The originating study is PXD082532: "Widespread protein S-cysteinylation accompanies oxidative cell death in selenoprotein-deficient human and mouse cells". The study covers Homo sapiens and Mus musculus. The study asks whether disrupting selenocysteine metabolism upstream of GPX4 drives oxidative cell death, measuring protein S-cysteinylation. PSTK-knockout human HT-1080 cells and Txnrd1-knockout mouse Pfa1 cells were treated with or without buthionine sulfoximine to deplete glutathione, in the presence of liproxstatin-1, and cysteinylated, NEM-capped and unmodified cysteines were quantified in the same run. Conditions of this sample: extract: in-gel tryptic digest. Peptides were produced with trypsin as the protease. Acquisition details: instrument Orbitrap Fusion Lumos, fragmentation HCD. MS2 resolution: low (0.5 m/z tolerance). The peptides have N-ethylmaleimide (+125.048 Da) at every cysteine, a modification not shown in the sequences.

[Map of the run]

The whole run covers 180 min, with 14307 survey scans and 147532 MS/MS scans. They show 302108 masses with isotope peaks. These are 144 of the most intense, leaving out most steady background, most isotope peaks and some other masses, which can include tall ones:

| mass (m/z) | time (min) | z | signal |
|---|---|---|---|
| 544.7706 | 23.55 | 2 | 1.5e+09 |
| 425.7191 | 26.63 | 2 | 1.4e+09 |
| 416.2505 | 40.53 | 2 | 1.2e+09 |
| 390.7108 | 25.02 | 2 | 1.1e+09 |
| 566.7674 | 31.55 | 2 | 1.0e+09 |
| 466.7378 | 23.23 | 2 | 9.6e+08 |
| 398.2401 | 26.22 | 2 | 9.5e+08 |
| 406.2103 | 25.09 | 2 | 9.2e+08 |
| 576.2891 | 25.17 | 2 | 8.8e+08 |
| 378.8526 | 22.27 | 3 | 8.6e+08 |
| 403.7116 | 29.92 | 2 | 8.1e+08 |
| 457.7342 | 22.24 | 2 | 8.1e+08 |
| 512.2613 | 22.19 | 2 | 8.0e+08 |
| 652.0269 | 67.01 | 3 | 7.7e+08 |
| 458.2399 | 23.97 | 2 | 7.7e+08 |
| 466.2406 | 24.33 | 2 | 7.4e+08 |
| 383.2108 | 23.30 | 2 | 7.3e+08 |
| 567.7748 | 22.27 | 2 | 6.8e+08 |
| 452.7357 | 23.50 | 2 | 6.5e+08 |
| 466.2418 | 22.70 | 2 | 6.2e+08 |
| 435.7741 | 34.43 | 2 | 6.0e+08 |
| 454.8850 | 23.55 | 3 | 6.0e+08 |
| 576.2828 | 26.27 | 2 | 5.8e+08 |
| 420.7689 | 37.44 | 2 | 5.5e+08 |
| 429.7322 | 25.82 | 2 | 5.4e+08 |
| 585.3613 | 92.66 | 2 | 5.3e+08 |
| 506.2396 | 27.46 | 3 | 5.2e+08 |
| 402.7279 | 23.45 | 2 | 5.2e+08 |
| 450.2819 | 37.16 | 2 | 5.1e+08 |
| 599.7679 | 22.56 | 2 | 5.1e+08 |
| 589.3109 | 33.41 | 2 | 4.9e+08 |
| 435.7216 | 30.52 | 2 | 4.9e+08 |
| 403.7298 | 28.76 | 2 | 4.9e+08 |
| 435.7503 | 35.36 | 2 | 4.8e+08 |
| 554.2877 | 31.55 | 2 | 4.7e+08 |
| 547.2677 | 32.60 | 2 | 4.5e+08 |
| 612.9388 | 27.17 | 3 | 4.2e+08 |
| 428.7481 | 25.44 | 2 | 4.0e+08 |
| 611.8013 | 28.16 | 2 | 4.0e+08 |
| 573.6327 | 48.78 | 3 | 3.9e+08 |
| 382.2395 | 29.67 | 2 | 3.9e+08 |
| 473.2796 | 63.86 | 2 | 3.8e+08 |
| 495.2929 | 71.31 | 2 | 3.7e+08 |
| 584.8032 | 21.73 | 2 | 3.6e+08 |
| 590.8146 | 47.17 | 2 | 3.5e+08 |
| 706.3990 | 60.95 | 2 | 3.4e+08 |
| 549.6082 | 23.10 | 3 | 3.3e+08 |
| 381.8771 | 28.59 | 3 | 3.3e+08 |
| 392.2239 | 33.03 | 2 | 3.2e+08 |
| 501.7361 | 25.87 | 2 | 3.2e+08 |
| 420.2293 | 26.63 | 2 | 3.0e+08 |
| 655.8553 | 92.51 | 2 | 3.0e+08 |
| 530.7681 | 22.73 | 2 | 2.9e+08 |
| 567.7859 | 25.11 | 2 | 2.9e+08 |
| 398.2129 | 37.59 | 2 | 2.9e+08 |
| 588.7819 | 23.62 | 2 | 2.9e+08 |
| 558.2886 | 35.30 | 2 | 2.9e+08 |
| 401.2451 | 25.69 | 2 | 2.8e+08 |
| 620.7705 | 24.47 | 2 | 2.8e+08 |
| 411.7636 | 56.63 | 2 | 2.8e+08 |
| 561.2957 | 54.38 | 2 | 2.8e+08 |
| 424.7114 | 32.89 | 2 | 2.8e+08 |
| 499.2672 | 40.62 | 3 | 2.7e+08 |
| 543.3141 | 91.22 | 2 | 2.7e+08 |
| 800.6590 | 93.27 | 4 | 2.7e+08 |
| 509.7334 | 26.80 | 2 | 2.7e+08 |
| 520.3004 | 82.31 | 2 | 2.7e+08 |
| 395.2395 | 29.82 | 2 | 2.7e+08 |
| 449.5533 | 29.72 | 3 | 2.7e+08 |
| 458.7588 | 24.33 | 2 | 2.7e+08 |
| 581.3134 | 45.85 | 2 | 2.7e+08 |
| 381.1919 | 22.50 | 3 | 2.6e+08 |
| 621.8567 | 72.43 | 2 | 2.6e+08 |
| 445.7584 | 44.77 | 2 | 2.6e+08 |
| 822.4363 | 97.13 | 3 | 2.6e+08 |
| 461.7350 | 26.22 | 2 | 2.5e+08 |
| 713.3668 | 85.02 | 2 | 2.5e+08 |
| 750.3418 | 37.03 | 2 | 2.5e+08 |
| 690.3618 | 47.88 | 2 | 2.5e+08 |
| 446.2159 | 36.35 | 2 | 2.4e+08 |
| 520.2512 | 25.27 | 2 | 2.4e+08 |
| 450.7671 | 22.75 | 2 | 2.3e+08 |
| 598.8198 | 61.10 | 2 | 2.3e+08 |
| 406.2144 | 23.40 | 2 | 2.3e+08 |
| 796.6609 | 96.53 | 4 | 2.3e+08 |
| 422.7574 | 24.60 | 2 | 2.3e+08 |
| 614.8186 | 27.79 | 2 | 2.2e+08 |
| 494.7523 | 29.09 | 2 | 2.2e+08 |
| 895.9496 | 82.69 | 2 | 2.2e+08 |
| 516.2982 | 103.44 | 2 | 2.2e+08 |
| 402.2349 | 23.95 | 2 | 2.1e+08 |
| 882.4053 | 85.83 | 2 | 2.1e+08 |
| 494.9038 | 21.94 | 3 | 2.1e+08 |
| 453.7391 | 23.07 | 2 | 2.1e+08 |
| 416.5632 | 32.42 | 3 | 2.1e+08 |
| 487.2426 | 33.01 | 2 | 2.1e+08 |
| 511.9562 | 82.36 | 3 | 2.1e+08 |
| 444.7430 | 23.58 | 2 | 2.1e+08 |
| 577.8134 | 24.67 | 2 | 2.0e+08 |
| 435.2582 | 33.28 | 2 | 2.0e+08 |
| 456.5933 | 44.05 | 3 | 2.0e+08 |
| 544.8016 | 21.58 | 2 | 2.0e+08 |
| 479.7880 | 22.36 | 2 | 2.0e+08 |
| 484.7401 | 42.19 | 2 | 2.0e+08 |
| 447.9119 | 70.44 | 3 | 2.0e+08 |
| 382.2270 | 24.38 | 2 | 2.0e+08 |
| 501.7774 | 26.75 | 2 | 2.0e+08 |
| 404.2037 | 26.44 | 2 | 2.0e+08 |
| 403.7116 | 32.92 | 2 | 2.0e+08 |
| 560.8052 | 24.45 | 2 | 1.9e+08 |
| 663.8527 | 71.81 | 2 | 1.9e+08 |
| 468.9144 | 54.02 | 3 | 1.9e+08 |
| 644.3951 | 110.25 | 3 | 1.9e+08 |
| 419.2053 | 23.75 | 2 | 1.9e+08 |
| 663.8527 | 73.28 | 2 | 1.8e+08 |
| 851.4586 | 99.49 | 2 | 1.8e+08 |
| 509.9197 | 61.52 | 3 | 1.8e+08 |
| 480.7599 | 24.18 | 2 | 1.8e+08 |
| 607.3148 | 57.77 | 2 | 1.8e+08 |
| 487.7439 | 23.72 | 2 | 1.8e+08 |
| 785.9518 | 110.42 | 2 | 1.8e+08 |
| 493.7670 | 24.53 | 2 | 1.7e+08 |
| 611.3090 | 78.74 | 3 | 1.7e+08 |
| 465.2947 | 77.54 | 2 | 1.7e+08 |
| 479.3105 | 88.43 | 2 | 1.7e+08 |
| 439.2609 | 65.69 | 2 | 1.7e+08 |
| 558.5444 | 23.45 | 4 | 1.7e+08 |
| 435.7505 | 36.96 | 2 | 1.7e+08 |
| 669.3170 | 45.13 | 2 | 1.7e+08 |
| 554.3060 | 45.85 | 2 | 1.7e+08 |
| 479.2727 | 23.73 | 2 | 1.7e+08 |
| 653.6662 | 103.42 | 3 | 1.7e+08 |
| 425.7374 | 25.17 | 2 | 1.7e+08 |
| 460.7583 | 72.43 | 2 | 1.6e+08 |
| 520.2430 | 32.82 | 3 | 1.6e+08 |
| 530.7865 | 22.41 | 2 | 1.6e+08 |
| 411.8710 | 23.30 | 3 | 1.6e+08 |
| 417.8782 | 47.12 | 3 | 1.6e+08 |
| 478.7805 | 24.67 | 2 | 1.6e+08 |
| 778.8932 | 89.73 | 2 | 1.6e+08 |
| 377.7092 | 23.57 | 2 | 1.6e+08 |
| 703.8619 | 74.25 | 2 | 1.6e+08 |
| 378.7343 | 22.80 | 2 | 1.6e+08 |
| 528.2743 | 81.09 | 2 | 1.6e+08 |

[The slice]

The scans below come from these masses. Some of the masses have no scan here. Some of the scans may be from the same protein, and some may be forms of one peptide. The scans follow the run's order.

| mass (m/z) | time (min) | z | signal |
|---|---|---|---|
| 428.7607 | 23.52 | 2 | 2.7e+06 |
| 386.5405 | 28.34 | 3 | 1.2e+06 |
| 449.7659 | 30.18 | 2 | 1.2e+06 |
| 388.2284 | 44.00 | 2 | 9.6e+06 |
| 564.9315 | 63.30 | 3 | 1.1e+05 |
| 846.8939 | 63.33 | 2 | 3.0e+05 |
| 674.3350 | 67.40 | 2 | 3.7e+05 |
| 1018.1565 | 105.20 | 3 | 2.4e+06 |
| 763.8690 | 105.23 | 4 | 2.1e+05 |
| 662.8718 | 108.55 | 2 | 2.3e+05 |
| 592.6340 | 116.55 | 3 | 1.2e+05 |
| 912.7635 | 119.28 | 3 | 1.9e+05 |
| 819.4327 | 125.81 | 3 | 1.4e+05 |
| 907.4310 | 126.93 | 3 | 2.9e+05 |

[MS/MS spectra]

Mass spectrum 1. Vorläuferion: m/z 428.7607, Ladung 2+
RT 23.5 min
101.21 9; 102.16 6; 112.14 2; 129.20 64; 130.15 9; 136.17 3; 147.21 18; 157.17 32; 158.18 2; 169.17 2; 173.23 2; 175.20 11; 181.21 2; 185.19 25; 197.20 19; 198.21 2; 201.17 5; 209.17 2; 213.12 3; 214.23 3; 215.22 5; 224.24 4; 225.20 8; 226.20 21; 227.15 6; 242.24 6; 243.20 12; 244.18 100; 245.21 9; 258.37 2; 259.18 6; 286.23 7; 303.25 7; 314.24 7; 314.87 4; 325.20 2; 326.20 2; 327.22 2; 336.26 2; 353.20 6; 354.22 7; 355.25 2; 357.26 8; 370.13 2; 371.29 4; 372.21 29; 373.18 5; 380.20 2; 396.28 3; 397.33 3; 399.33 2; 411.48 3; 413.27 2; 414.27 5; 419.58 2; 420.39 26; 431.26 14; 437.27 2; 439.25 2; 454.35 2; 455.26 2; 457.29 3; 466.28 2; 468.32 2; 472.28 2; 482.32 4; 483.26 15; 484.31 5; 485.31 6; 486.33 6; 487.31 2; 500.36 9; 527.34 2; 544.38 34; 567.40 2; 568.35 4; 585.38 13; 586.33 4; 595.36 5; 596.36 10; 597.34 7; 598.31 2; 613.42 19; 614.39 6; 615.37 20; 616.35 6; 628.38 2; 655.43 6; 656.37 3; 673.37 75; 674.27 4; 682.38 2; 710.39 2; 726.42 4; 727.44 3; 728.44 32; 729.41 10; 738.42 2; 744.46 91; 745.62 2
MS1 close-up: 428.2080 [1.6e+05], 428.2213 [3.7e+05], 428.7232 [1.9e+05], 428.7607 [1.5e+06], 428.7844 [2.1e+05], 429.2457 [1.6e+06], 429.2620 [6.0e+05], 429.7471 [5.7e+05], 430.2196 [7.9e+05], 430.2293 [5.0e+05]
Proposed peptide: KLEEIPK (secure, 99%)
Fragment assignments: 101.21 a1 | 129.20 y1-H2O | 147.21 y1 | 214.23 a2 | 224.24 b2-H2O | 225.20 b2-NH3 | 226.20 y2-H2O | 242.24 b2 | 244.18 y2 | 353.20 b3-H2O | 354.22 b3-NH3 | 355.25 b3-NH3 isotope | 357.26 y3 | 371.29 b3 | 482.32 b4-H2O | 483.26 b4-NH3 | 484.31 b4-NH3 isotope | 486.33 y4 | 487.31 y4 isotope | 500.36 b4 | 585.38 a5 | 595.36 b5-H2O | 596.36 b5-NH3 | 613.42 b5 | 614.39 b5 isotope | 615.37 y5 | 616.35 y5 isotope | 728.44 y6 | 729.41 y6 isotope

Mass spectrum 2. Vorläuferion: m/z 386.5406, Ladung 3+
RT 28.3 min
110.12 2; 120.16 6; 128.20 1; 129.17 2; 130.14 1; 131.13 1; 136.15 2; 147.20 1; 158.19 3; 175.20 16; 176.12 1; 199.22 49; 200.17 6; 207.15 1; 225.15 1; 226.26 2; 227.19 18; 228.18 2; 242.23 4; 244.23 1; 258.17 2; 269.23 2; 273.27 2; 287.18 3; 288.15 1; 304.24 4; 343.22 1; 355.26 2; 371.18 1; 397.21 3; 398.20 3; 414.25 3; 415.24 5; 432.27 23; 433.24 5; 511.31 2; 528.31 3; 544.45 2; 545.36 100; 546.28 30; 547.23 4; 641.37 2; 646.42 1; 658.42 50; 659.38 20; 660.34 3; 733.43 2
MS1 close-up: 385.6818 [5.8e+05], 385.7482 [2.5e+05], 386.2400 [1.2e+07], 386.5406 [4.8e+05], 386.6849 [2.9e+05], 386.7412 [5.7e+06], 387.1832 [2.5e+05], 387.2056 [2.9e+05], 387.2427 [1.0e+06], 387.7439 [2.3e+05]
Proposed peptide: no peptide assigned

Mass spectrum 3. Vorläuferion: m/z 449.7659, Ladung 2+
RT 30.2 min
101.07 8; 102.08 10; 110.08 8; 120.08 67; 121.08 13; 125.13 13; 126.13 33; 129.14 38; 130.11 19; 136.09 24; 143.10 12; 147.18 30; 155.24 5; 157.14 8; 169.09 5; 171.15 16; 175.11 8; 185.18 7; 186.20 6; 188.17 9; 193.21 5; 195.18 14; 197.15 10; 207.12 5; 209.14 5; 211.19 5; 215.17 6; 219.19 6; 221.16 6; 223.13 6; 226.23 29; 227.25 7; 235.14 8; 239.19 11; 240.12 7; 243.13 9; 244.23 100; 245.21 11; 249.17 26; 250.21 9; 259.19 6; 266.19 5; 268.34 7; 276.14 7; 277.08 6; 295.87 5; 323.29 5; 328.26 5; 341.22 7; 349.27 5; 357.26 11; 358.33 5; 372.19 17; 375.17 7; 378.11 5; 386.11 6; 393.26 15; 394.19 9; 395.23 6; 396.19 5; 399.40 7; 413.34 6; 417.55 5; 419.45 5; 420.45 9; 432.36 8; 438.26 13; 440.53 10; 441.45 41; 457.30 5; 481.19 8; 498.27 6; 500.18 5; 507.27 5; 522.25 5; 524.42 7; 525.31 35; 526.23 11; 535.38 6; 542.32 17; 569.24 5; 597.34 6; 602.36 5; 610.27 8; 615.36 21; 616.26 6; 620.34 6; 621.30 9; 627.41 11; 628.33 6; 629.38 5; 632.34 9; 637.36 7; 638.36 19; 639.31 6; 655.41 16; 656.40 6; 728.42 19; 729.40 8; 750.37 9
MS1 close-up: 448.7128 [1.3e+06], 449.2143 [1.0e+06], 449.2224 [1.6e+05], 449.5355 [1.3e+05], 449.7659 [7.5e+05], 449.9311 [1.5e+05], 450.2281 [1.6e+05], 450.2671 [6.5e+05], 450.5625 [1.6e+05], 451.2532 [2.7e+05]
Compared with scan 1, the neutral mass is about 42.01 Da heavier. The peaks in common include that scan's y1, y2, y3, y5 and y6. Moved by the same mass: that scan's b3 to 413.34, b4 to 542.32, b5 to 655.41.
Proposed peptide: [Acetyl]-KLEEIPK (probable, 90%)
Fragment assignments: 129.14 y1-H2O | 143.10 a1 | 147.18 y1 | 171.15 b1 | 226.23 y2-H2O | 244.23 y2 | 266.19 b2-H2O | 357.26 y3 | 413.34 b3 | 525.31 b4-NH3 | 526.23 b4-NH3 isotope | 542.32 b4 | 597.34 y5-H2O | 615.36 y5 | 616.26 y5 isotope | 627.41 a5 | 637.36 b5-H2O | 638.36 b5-NH3 | 639.31 b5-NH3 isotope | 655.41 b5 | 656.40 b5 isotope | 728.42 y6 | 729.40 y6 isotope

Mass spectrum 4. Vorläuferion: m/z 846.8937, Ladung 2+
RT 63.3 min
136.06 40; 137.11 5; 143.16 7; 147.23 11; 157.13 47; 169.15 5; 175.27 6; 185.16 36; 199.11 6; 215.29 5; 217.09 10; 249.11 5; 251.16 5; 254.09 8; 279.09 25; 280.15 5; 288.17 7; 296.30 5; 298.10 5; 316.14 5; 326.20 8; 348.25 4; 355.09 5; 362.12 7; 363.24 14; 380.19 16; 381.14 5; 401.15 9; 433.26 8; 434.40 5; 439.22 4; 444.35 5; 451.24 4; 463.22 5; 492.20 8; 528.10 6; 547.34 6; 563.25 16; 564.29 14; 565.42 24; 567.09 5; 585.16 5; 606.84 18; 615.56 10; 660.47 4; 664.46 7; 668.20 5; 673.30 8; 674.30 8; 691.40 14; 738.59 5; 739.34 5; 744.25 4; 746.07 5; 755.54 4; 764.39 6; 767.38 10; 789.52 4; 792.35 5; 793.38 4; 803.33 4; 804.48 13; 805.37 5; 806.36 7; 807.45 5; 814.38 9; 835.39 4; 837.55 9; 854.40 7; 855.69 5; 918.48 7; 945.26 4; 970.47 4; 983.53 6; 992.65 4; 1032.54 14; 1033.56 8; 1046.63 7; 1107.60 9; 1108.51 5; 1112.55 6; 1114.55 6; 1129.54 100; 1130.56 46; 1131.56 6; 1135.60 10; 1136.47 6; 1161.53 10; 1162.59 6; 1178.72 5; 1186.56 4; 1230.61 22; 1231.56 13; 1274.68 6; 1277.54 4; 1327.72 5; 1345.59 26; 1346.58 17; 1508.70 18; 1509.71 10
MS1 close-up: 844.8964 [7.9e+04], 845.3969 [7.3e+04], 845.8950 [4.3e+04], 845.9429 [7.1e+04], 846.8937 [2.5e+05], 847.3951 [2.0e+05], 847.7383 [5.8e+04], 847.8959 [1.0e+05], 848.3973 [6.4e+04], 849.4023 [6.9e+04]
Proposed peptide: AIYDTPCIQAESEK (secure, 99%)
Fragment assignments: 136.06 imm(Y) | 147.23 y1 | 157.13 a2 | 185.16 b2 | 348.25 b3 | 363.24 y3 | 463.22 b4 | 492.20 y4 | 563.25 y5 | 564.29 b5 | 565.42 y9^2+ | 606.84 y10-H2O^2+ | 673.30 y11^2+ or y6-H2O | 691.40 y6 | 804.48 y7 | 805.37 y7 isotope | 1032.54 y8 | 1033.56 y8 isotope | 1129.54 y9 | 1230.61 y10 | 1231.56 y10 isotope | 1327.72 y11-H2O | 1345.59 y11 | 1346.58 y11 isotope | 1508.70 y12 | 1509.71 y12 isotope

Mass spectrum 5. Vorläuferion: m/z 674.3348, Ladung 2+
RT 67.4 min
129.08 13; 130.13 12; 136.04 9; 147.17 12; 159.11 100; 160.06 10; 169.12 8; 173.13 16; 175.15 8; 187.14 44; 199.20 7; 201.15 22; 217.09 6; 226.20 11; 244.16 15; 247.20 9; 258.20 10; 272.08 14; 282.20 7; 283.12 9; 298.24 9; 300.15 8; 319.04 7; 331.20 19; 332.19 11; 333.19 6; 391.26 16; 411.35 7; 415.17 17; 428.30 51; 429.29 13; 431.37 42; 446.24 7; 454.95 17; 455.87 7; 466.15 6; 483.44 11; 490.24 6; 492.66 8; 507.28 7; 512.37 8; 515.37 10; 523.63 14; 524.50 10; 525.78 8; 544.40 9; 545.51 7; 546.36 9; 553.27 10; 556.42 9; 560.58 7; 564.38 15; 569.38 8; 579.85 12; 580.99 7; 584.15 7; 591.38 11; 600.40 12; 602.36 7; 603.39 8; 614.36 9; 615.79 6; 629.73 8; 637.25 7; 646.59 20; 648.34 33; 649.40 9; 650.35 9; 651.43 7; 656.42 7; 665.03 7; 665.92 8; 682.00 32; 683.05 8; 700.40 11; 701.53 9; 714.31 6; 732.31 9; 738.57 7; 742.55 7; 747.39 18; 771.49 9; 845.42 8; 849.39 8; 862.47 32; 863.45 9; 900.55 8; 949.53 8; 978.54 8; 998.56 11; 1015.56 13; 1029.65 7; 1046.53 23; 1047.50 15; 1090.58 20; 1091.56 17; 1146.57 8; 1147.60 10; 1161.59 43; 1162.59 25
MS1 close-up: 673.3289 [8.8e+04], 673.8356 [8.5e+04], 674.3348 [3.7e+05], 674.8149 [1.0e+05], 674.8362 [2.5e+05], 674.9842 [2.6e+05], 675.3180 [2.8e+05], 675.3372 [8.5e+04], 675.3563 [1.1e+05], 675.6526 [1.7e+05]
Proposed peptide: SVACDVGYPALK (secure, 99%)
Fragment assignments: 129.08 y1-H2O | 136.04 imm(Y) | 147.17 y1 | 159.11 a2 | 169.12 b2-H2O | 187.14 b2 | 258.20 b3 | 331.20 y3 | 411.35 y4-NH3 | 428.30 y4 | 429.29 y4 isotope | 591.38 y5 | 648.34 y6 | 649.40 y6 isotope | 700.40 b6 | 747.39 y7 | 845.42 y8-NH3 | 862.47 y8 | 863.45 y8 isotope | 1090.58 y9 | 1091.56 y9 isotope | 1161.59 y10 | 1162.59 y10 isotope

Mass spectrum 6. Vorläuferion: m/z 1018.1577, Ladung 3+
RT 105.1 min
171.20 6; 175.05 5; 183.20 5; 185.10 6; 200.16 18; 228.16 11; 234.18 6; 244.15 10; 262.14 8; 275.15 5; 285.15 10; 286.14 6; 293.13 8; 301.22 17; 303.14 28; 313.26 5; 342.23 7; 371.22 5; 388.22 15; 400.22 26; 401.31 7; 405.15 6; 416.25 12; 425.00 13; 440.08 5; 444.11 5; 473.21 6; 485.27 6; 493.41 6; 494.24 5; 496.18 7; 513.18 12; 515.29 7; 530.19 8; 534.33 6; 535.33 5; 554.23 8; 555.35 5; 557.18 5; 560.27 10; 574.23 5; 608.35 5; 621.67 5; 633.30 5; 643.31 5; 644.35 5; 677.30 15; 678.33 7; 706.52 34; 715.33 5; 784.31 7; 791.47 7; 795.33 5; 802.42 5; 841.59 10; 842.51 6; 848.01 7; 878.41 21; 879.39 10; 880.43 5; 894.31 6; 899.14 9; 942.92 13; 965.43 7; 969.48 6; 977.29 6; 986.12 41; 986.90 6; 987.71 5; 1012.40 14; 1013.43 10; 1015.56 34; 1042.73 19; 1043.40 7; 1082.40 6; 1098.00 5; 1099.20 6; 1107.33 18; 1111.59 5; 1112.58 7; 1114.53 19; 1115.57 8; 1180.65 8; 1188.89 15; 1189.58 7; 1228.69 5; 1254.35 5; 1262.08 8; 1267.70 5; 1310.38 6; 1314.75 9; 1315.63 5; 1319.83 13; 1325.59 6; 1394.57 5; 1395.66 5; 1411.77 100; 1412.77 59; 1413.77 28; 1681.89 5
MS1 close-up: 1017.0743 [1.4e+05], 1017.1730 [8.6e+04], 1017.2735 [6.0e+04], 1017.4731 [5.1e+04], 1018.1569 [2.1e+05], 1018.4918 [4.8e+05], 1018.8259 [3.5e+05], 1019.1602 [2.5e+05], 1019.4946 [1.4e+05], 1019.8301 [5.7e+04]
Proposed peptide: STNINFYEISSDGNVPSIVHSFEDVGPK (secure, 99%)
Fragment assignments: 244.15 y2 | 275.15 a3 | 285.15 b3-H2O | 301.22 y3 | 303.14 b3 | 388.22 a4 | 400.22 y4 | 401.31 y4 isotope | 416.25 b4 | 513.18 b5-NH3 | 515.29 y5 | 530.19 b5 | 677.30 b6 | 678.33 b6 isotope | 706.52 y13^2+ | 791.47 y7 | 841.59 y16^2+ | 878.41 y8 | 879.39 y8 isotope | 899.14 y17^2+ | 942.92 y18^2+ | 969.48 b8 | 986.12 y19^2+ | 1012.40 precursor-H2O^3+ | 1015.56 y9 | 1042.73 y20^2+ | 1082.40 b9 | 1107.33 y21^2+ | 1114.53 y10 | 1115.57 y10 isotope | 1188.89 y22^2+ | 1262.08 y23^2+ | 1314.75 y12 | 1315.63 y12 isotope | 1411.77 y13 | 1412.77 y13 isotope | 1681.89 y16

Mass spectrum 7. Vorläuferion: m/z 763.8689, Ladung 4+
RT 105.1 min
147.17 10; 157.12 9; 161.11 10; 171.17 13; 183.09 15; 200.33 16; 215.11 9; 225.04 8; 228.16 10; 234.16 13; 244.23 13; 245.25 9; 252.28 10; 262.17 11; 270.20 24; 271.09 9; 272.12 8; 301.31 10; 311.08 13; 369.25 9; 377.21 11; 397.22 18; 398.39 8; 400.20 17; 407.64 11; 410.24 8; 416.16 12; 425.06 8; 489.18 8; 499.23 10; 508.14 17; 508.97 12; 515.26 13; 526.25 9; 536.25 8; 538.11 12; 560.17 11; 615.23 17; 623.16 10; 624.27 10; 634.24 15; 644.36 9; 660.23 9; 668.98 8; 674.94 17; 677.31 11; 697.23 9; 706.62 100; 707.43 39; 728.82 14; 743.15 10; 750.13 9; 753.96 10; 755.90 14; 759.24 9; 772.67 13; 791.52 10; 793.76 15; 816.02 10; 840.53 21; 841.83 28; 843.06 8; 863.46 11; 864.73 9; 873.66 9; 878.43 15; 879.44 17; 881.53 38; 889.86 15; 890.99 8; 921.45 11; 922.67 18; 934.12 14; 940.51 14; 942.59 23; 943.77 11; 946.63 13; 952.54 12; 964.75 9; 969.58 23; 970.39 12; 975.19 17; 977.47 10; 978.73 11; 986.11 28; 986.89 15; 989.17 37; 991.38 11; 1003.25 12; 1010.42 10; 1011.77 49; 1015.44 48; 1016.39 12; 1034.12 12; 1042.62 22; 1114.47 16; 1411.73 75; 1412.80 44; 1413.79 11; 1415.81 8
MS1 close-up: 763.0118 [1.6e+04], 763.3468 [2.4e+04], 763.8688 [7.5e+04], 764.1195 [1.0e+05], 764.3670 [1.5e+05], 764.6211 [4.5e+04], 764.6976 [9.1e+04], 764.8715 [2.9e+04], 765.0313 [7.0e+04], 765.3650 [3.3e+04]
The same neutral mass as scan 6, at another charge and at about the same time. The peaks in common include scan 6's y8, y9, y10, y13, y13^2+, y18^2+, y19^2+ and y20^2+.
Proposed peptide: STNINFYEISSDGNVPSIVHSFEDVGPK (secure, 99%)
Fragment assignments: 147.17 y1 | 161.11 a2 | 244.23 y2 | 301.31 y3 | 400.20 y4 | 416.16 b4 | 515.26 y5 | 644.36 y6 | 677.31 b6 | 706.62 y13^2+ | 755.90 y14^2+ | 791.52 y7 | 840.53 b7 | 841.83 y16^2+ or y23^3+ | 878.43 y8 | 942.59 y18^2+ | 986.11 y19^2+ | 989.17 y27^3+ | 1015.44 y9 | 1016.39 y9 isotope | 1042.62 y20^2+ | 1114.47 y10 | 1411.73 y13 | 1412.80 y13 isotope

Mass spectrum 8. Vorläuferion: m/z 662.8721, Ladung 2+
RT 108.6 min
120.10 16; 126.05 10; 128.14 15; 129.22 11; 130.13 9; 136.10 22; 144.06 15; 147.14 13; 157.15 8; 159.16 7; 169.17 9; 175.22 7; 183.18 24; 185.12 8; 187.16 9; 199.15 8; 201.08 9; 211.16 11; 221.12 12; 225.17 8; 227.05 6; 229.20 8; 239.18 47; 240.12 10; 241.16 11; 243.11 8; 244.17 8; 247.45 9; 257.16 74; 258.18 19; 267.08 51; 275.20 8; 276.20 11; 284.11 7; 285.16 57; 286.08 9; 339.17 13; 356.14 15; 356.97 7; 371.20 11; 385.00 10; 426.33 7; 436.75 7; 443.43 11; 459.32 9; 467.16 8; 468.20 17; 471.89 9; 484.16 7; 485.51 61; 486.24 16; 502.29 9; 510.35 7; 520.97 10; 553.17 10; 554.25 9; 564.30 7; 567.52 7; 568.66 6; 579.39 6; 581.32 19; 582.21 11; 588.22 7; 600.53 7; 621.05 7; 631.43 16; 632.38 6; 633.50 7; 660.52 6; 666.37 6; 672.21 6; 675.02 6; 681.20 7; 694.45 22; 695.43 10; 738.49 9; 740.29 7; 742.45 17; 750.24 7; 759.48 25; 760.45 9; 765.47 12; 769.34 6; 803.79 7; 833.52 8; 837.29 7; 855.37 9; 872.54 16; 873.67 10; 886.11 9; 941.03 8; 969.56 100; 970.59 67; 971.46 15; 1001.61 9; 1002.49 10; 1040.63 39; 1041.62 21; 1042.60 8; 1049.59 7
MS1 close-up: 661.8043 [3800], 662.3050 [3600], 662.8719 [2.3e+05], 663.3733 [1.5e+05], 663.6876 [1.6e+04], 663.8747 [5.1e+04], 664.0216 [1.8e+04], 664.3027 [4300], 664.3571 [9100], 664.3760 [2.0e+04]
Proposed peptide: [Acetyl]-ELAPLQELIEK (favoured, 75%)
Fragment assignments: 144.06 a1 | 147.14 y1 | 257.16 a2 | 267.08 b2-H2O | 276.20 y2 | 285.16 b2 | 356.14 b3 | 436.75 y7^2+ | 485.51 y8^2+ | 502.29 y4 | 520.97 y9^2+ | 631.43 y5 | 632.38 y5 isotope | 666.37 a6 | 694.45 b6 | 695.43 b6 isotope | 742.45 y6-NH3 | 759.48 y6 | 760.45 y6 isotope | 872.54 y7 | 873.67 y7 isotope | 969.56 y8 | 970.59 y8 isotope | 1040.63 y9 | 1041.62 y9 isotope | 1049.59 b9

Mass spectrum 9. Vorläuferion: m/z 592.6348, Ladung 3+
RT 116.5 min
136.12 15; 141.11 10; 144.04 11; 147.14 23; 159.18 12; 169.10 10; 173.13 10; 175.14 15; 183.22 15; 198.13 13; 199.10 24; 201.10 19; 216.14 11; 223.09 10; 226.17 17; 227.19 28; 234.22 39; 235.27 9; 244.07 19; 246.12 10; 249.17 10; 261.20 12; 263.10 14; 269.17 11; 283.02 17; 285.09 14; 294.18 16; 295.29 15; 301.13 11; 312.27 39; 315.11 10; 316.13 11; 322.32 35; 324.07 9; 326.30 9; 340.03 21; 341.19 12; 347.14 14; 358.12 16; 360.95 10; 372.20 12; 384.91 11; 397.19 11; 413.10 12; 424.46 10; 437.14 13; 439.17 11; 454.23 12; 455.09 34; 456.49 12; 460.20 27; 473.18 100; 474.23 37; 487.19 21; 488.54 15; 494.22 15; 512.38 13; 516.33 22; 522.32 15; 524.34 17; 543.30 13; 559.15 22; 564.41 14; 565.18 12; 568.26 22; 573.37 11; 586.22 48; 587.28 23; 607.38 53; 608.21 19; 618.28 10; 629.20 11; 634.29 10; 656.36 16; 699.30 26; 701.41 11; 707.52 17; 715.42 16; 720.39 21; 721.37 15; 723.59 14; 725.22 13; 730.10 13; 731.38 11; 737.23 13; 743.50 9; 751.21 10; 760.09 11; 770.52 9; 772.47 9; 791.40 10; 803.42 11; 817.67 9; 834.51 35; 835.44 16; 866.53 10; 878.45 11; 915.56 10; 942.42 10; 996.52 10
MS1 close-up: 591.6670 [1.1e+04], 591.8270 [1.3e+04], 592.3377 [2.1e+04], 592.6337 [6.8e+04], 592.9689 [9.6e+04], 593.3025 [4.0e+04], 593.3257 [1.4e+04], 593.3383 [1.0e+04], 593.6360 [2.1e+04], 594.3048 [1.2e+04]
Proposed peptide: [Acetyl]-EWDLLNENIM[Oxidation]LLSK (probable, 85%)
Fragment assignments: 144.04 a1 | 147.14 y1 | 159.18 imm(W) | 216.14 y2-H2O | 234.22 y2 | 358.12 b2 | 455.09 b3-H2O | 473.18 b3 | 474.23 b3 isotope | 568.26 b4-H2O | 586.22 b4 | 587.28 b4 isotope | 607.38 y5 | 608.21 y5 isotope | 699.30 b5 | 715.42 b11^2+ | 720.39 y6 | 834.51 y7 | 835.44 y7 isotope | 942.42 b7

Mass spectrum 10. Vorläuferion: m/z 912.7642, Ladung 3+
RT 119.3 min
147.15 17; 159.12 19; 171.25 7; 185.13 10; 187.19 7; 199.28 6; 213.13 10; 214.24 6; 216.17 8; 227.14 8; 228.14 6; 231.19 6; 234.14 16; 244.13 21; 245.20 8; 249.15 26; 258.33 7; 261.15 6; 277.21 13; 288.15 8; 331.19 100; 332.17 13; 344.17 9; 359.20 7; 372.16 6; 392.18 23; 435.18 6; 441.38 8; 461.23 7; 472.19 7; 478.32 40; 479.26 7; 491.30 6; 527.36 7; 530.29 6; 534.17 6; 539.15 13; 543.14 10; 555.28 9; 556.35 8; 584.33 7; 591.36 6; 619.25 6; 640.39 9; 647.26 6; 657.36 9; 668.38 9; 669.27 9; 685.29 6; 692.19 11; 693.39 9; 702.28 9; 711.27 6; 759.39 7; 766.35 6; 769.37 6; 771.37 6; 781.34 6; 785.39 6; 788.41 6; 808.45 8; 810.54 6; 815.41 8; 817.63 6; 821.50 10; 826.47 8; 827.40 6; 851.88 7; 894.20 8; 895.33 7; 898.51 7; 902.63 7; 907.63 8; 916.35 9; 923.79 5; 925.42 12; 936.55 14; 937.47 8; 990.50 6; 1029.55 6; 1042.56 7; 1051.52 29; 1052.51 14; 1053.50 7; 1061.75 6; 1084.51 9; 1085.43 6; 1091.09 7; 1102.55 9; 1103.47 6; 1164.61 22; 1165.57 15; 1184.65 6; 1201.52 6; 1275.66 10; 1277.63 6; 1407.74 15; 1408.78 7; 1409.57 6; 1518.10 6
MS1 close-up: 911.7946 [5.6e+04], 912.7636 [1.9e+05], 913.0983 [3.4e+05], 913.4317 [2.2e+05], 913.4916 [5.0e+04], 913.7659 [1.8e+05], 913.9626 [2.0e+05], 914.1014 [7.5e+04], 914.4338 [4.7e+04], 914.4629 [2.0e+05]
Proposed peptide: YIDYLM[Oxidation]TWVQDQLDDETLFPSK (secure, 99%)
Fragment assignments: 147.15 y1 | 159.12 imm(W) | 216.17 y2-H2O | 234.14 y2 | 249.15 a2 | 277.21 b2 | 331.19 y3 | 392.18 b3 | 461.23 y4-NH3 | 478.32 y4 | 479.26 y4 isotope | 555.28 b4 | 591.36 y5 | 640.39 a5 | 668.38 b5 | 815.41 b6 | 821.50 y7 | 898.51 b7-H2O | 916.35 b7 | 936.55 y8 | 937.47 y8 isotope | 1051.52 y9 | 1052.51 y9 isotope | 1084.51 b8-H2O | 1085.43 b8-H2O isotope | 1102.55 b8 | 1103.47 b8 isotope | 1164.61 y10 | 1165.57 y10 isotope | 1201.52 b9 | 1275.66 y11-NH3 | 1407.74 y12 | 1408.78 y12 isotope

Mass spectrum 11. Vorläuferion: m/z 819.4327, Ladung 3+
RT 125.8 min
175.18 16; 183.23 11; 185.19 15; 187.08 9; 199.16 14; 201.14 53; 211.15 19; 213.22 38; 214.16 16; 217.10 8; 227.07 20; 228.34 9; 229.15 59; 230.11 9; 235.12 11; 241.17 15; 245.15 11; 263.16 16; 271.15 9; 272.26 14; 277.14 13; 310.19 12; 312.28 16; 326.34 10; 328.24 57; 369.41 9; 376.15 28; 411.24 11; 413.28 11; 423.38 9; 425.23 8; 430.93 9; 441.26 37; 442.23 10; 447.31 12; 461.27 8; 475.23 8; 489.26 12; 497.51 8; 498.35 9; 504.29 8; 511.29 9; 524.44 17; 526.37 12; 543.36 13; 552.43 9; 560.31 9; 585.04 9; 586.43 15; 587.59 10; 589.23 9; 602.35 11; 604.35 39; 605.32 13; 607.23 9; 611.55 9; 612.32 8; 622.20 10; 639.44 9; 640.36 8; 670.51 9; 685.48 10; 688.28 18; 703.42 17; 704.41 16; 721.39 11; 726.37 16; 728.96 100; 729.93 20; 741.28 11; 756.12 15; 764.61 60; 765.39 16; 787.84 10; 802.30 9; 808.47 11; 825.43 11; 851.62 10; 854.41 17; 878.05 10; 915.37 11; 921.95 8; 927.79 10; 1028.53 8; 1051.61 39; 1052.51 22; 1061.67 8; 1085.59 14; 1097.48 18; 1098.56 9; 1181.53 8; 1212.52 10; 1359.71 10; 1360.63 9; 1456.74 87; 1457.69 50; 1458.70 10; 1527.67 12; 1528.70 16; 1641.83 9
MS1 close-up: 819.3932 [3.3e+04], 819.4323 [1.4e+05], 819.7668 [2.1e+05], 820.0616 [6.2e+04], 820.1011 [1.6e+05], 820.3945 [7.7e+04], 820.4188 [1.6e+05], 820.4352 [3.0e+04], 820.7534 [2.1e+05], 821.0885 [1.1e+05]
Proposed peptide: [Acetyl]-SVVLYVILAPFDNEQSDLVHR (probable, 90%)
Fragment assignments: 175.18 y1 | 201.14 a2 | 211.15 b2-H2O | 229.15 b2 | 310.19 b3-H2O | 312.28 y2 | 328.24 b3 | 411.24 y3 | 413.28 a4 | 441.26 b4 | 442.23 b4 isotope | 524.44 y4 | 604.35 b5 | 605.32 b5 isotope | 639.44 y5 | 703.42 b6 | 726.37 y6 | 728.96 y12^2+ | 764.61 y13^2+ | 854.41 y7 | 1097.48 y9 | 1098.56 y9 isotope | 1212.52 y10 | 1359.71 y11 or b12 | 1456.74 y12 | 1457.69 y12 isotope | 1527.67 y13

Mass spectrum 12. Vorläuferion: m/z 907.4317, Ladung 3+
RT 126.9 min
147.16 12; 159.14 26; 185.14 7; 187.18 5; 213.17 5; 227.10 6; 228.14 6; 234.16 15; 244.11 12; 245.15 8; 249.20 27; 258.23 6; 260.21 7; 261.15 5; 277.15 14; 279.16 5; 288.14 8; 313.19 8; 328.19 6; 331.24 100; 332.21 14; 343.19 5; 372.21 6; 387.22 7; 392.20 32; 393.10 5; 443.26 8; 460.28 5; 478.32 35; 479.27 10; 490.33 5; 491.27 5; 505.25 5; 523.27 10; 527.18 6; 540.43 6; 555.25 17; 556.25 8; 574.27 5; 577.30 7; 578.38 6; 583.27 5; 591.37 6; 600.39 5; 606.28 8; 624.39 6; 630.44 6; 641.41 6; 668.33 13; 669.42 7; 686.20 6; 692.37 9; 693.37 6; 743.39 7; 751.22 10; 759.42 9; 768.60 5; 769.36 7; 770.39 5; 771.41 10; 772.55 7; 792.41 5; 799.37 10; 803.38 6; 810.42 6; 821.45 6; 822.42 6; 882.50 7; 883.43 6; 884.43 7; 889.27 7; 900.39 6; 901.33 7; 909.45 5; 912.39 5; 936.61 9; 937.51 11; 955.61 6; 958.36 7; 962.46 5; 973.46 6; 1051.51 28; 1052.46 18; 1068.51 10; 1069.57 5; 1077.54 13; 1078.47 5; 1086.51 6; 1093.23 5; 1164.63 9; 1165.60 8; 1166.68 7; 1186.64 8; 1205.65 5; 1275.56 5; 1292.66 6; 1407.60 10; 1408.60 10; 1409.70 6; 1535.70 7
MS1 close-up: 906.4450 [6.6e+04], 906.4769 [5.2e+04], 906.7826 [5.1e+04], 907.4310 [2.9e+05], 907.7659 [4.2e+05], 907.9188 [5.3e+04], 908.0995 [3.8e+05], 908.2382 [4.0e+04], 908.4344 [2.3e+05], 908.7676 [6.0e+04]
Against scan 10, this peptide measures about 16.00 Da lighter. The peaks in common include that scan's y3, y4, y5, y7, y8, y9, y10 and y12. Shifted by that mass: that scan's b6 to 799.37, b7 to 900.39, b8 to 1086.51.
Proposed peptide: YIDYLMTWVQDQLDDETLFPSK (secure, 99%)
Fragment assignments: 147.16 y1 | 159.14 imm(W) | 234.16 y2 | 249.20 a2 | 277.15 b2 | 313.19 y3-H2O | 331.24 y3 | 392.20 b3 | 393.10 b3 isotope | 460.28 y4-H2O | 478.32 y4 | 479.27 y4 isotope | 555.25 b4 | 556.25 b4 isotope | 591.37 y5 | 668.33 b5 | 669.42 b5 isotope | 692.37 y6 | 759.42 y13-H2O^2+ | 768.60 y13^2+ | 771.41 a6 | 799.37 b6 | 821.45 y7 | 882.50 b7-H2O | 900.39 b7 | 936.61 y8 | 1051.51 y9 | 1052.46 y9 isotope | 1068.51 b8-H2O | 1069.57 b8-H2O isotope | 1086.51 b8 | 1164.63 y10 | 1165.60 y10 isotope | 1186.64 b19-H2O^2+ | 1292.66 y11 | 1407.60 y12 | 1408.60 y12 isotope | 1535.70 y13

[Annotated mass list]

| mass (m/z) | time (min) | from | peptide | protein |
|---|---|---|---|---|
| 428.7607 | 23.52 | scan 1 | KLEEIPK | PSMD12 |
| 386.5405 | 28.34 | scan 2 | not assigned | - |
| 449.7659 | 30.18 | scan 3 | [Acetyl]-KLEEIPK | PSMD12 |
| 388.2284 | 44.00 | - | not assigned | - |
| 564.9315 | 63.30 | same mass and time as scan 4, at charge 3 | AIYDTPCIQAESEK | PSMD12 |
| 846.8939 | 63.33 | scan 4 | AIYDTPCIQAESEK | PSMD12 |
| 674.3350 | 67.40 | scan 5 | SVACDVGYPALK | ITGA2 |
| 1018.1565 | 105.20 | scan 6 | STNINFYEISSDGNVPSIVHSFEDVGPK | ITGA2 |
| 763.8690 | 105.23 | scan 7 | STNINFYEISSDGNVPSIVHSFEDVGPK | ITGA2 |
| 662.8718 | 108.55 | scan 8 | [Acetyl]-ELAPLQELIEK (uncertain) | MOB1A (or a close relative), if the peptide is right |
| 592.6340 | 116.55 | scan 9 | [Acetyl]-EWDLLNENIM[Oxidation]LLSK | PSMD12 |
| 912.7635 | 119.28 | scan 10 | YIDYLM[Oxidation]TWVQDQLDDETLFPSK | MOB1A (or a close relative) |
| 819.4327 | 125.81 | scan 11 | [Acetyl]-SVVLYVILAPFDNEQSDLVHR | PSMD12 |
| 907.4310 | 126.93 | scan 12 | YIDYLMTWVQDQLDDETLFPSK | MOB1A (or a close relative) |

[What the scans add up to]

- Scans 1, 3, 4, 9 and 11: 4 peptides of 26S proteasome non-ATPase regulatory subunit 12 (PSMD12, O00232, Homo sapiens). These scans cover residues 79-92, 249-262, 269-289 and 295-301 of its 456 residues.
- Scans 5, 6 and 7: 2 peptides of Integrin alpha-2 (ITGA2, P17301, Homo sapiens). These scans cover residues 873-884 and 943-970 of its 1181 residues.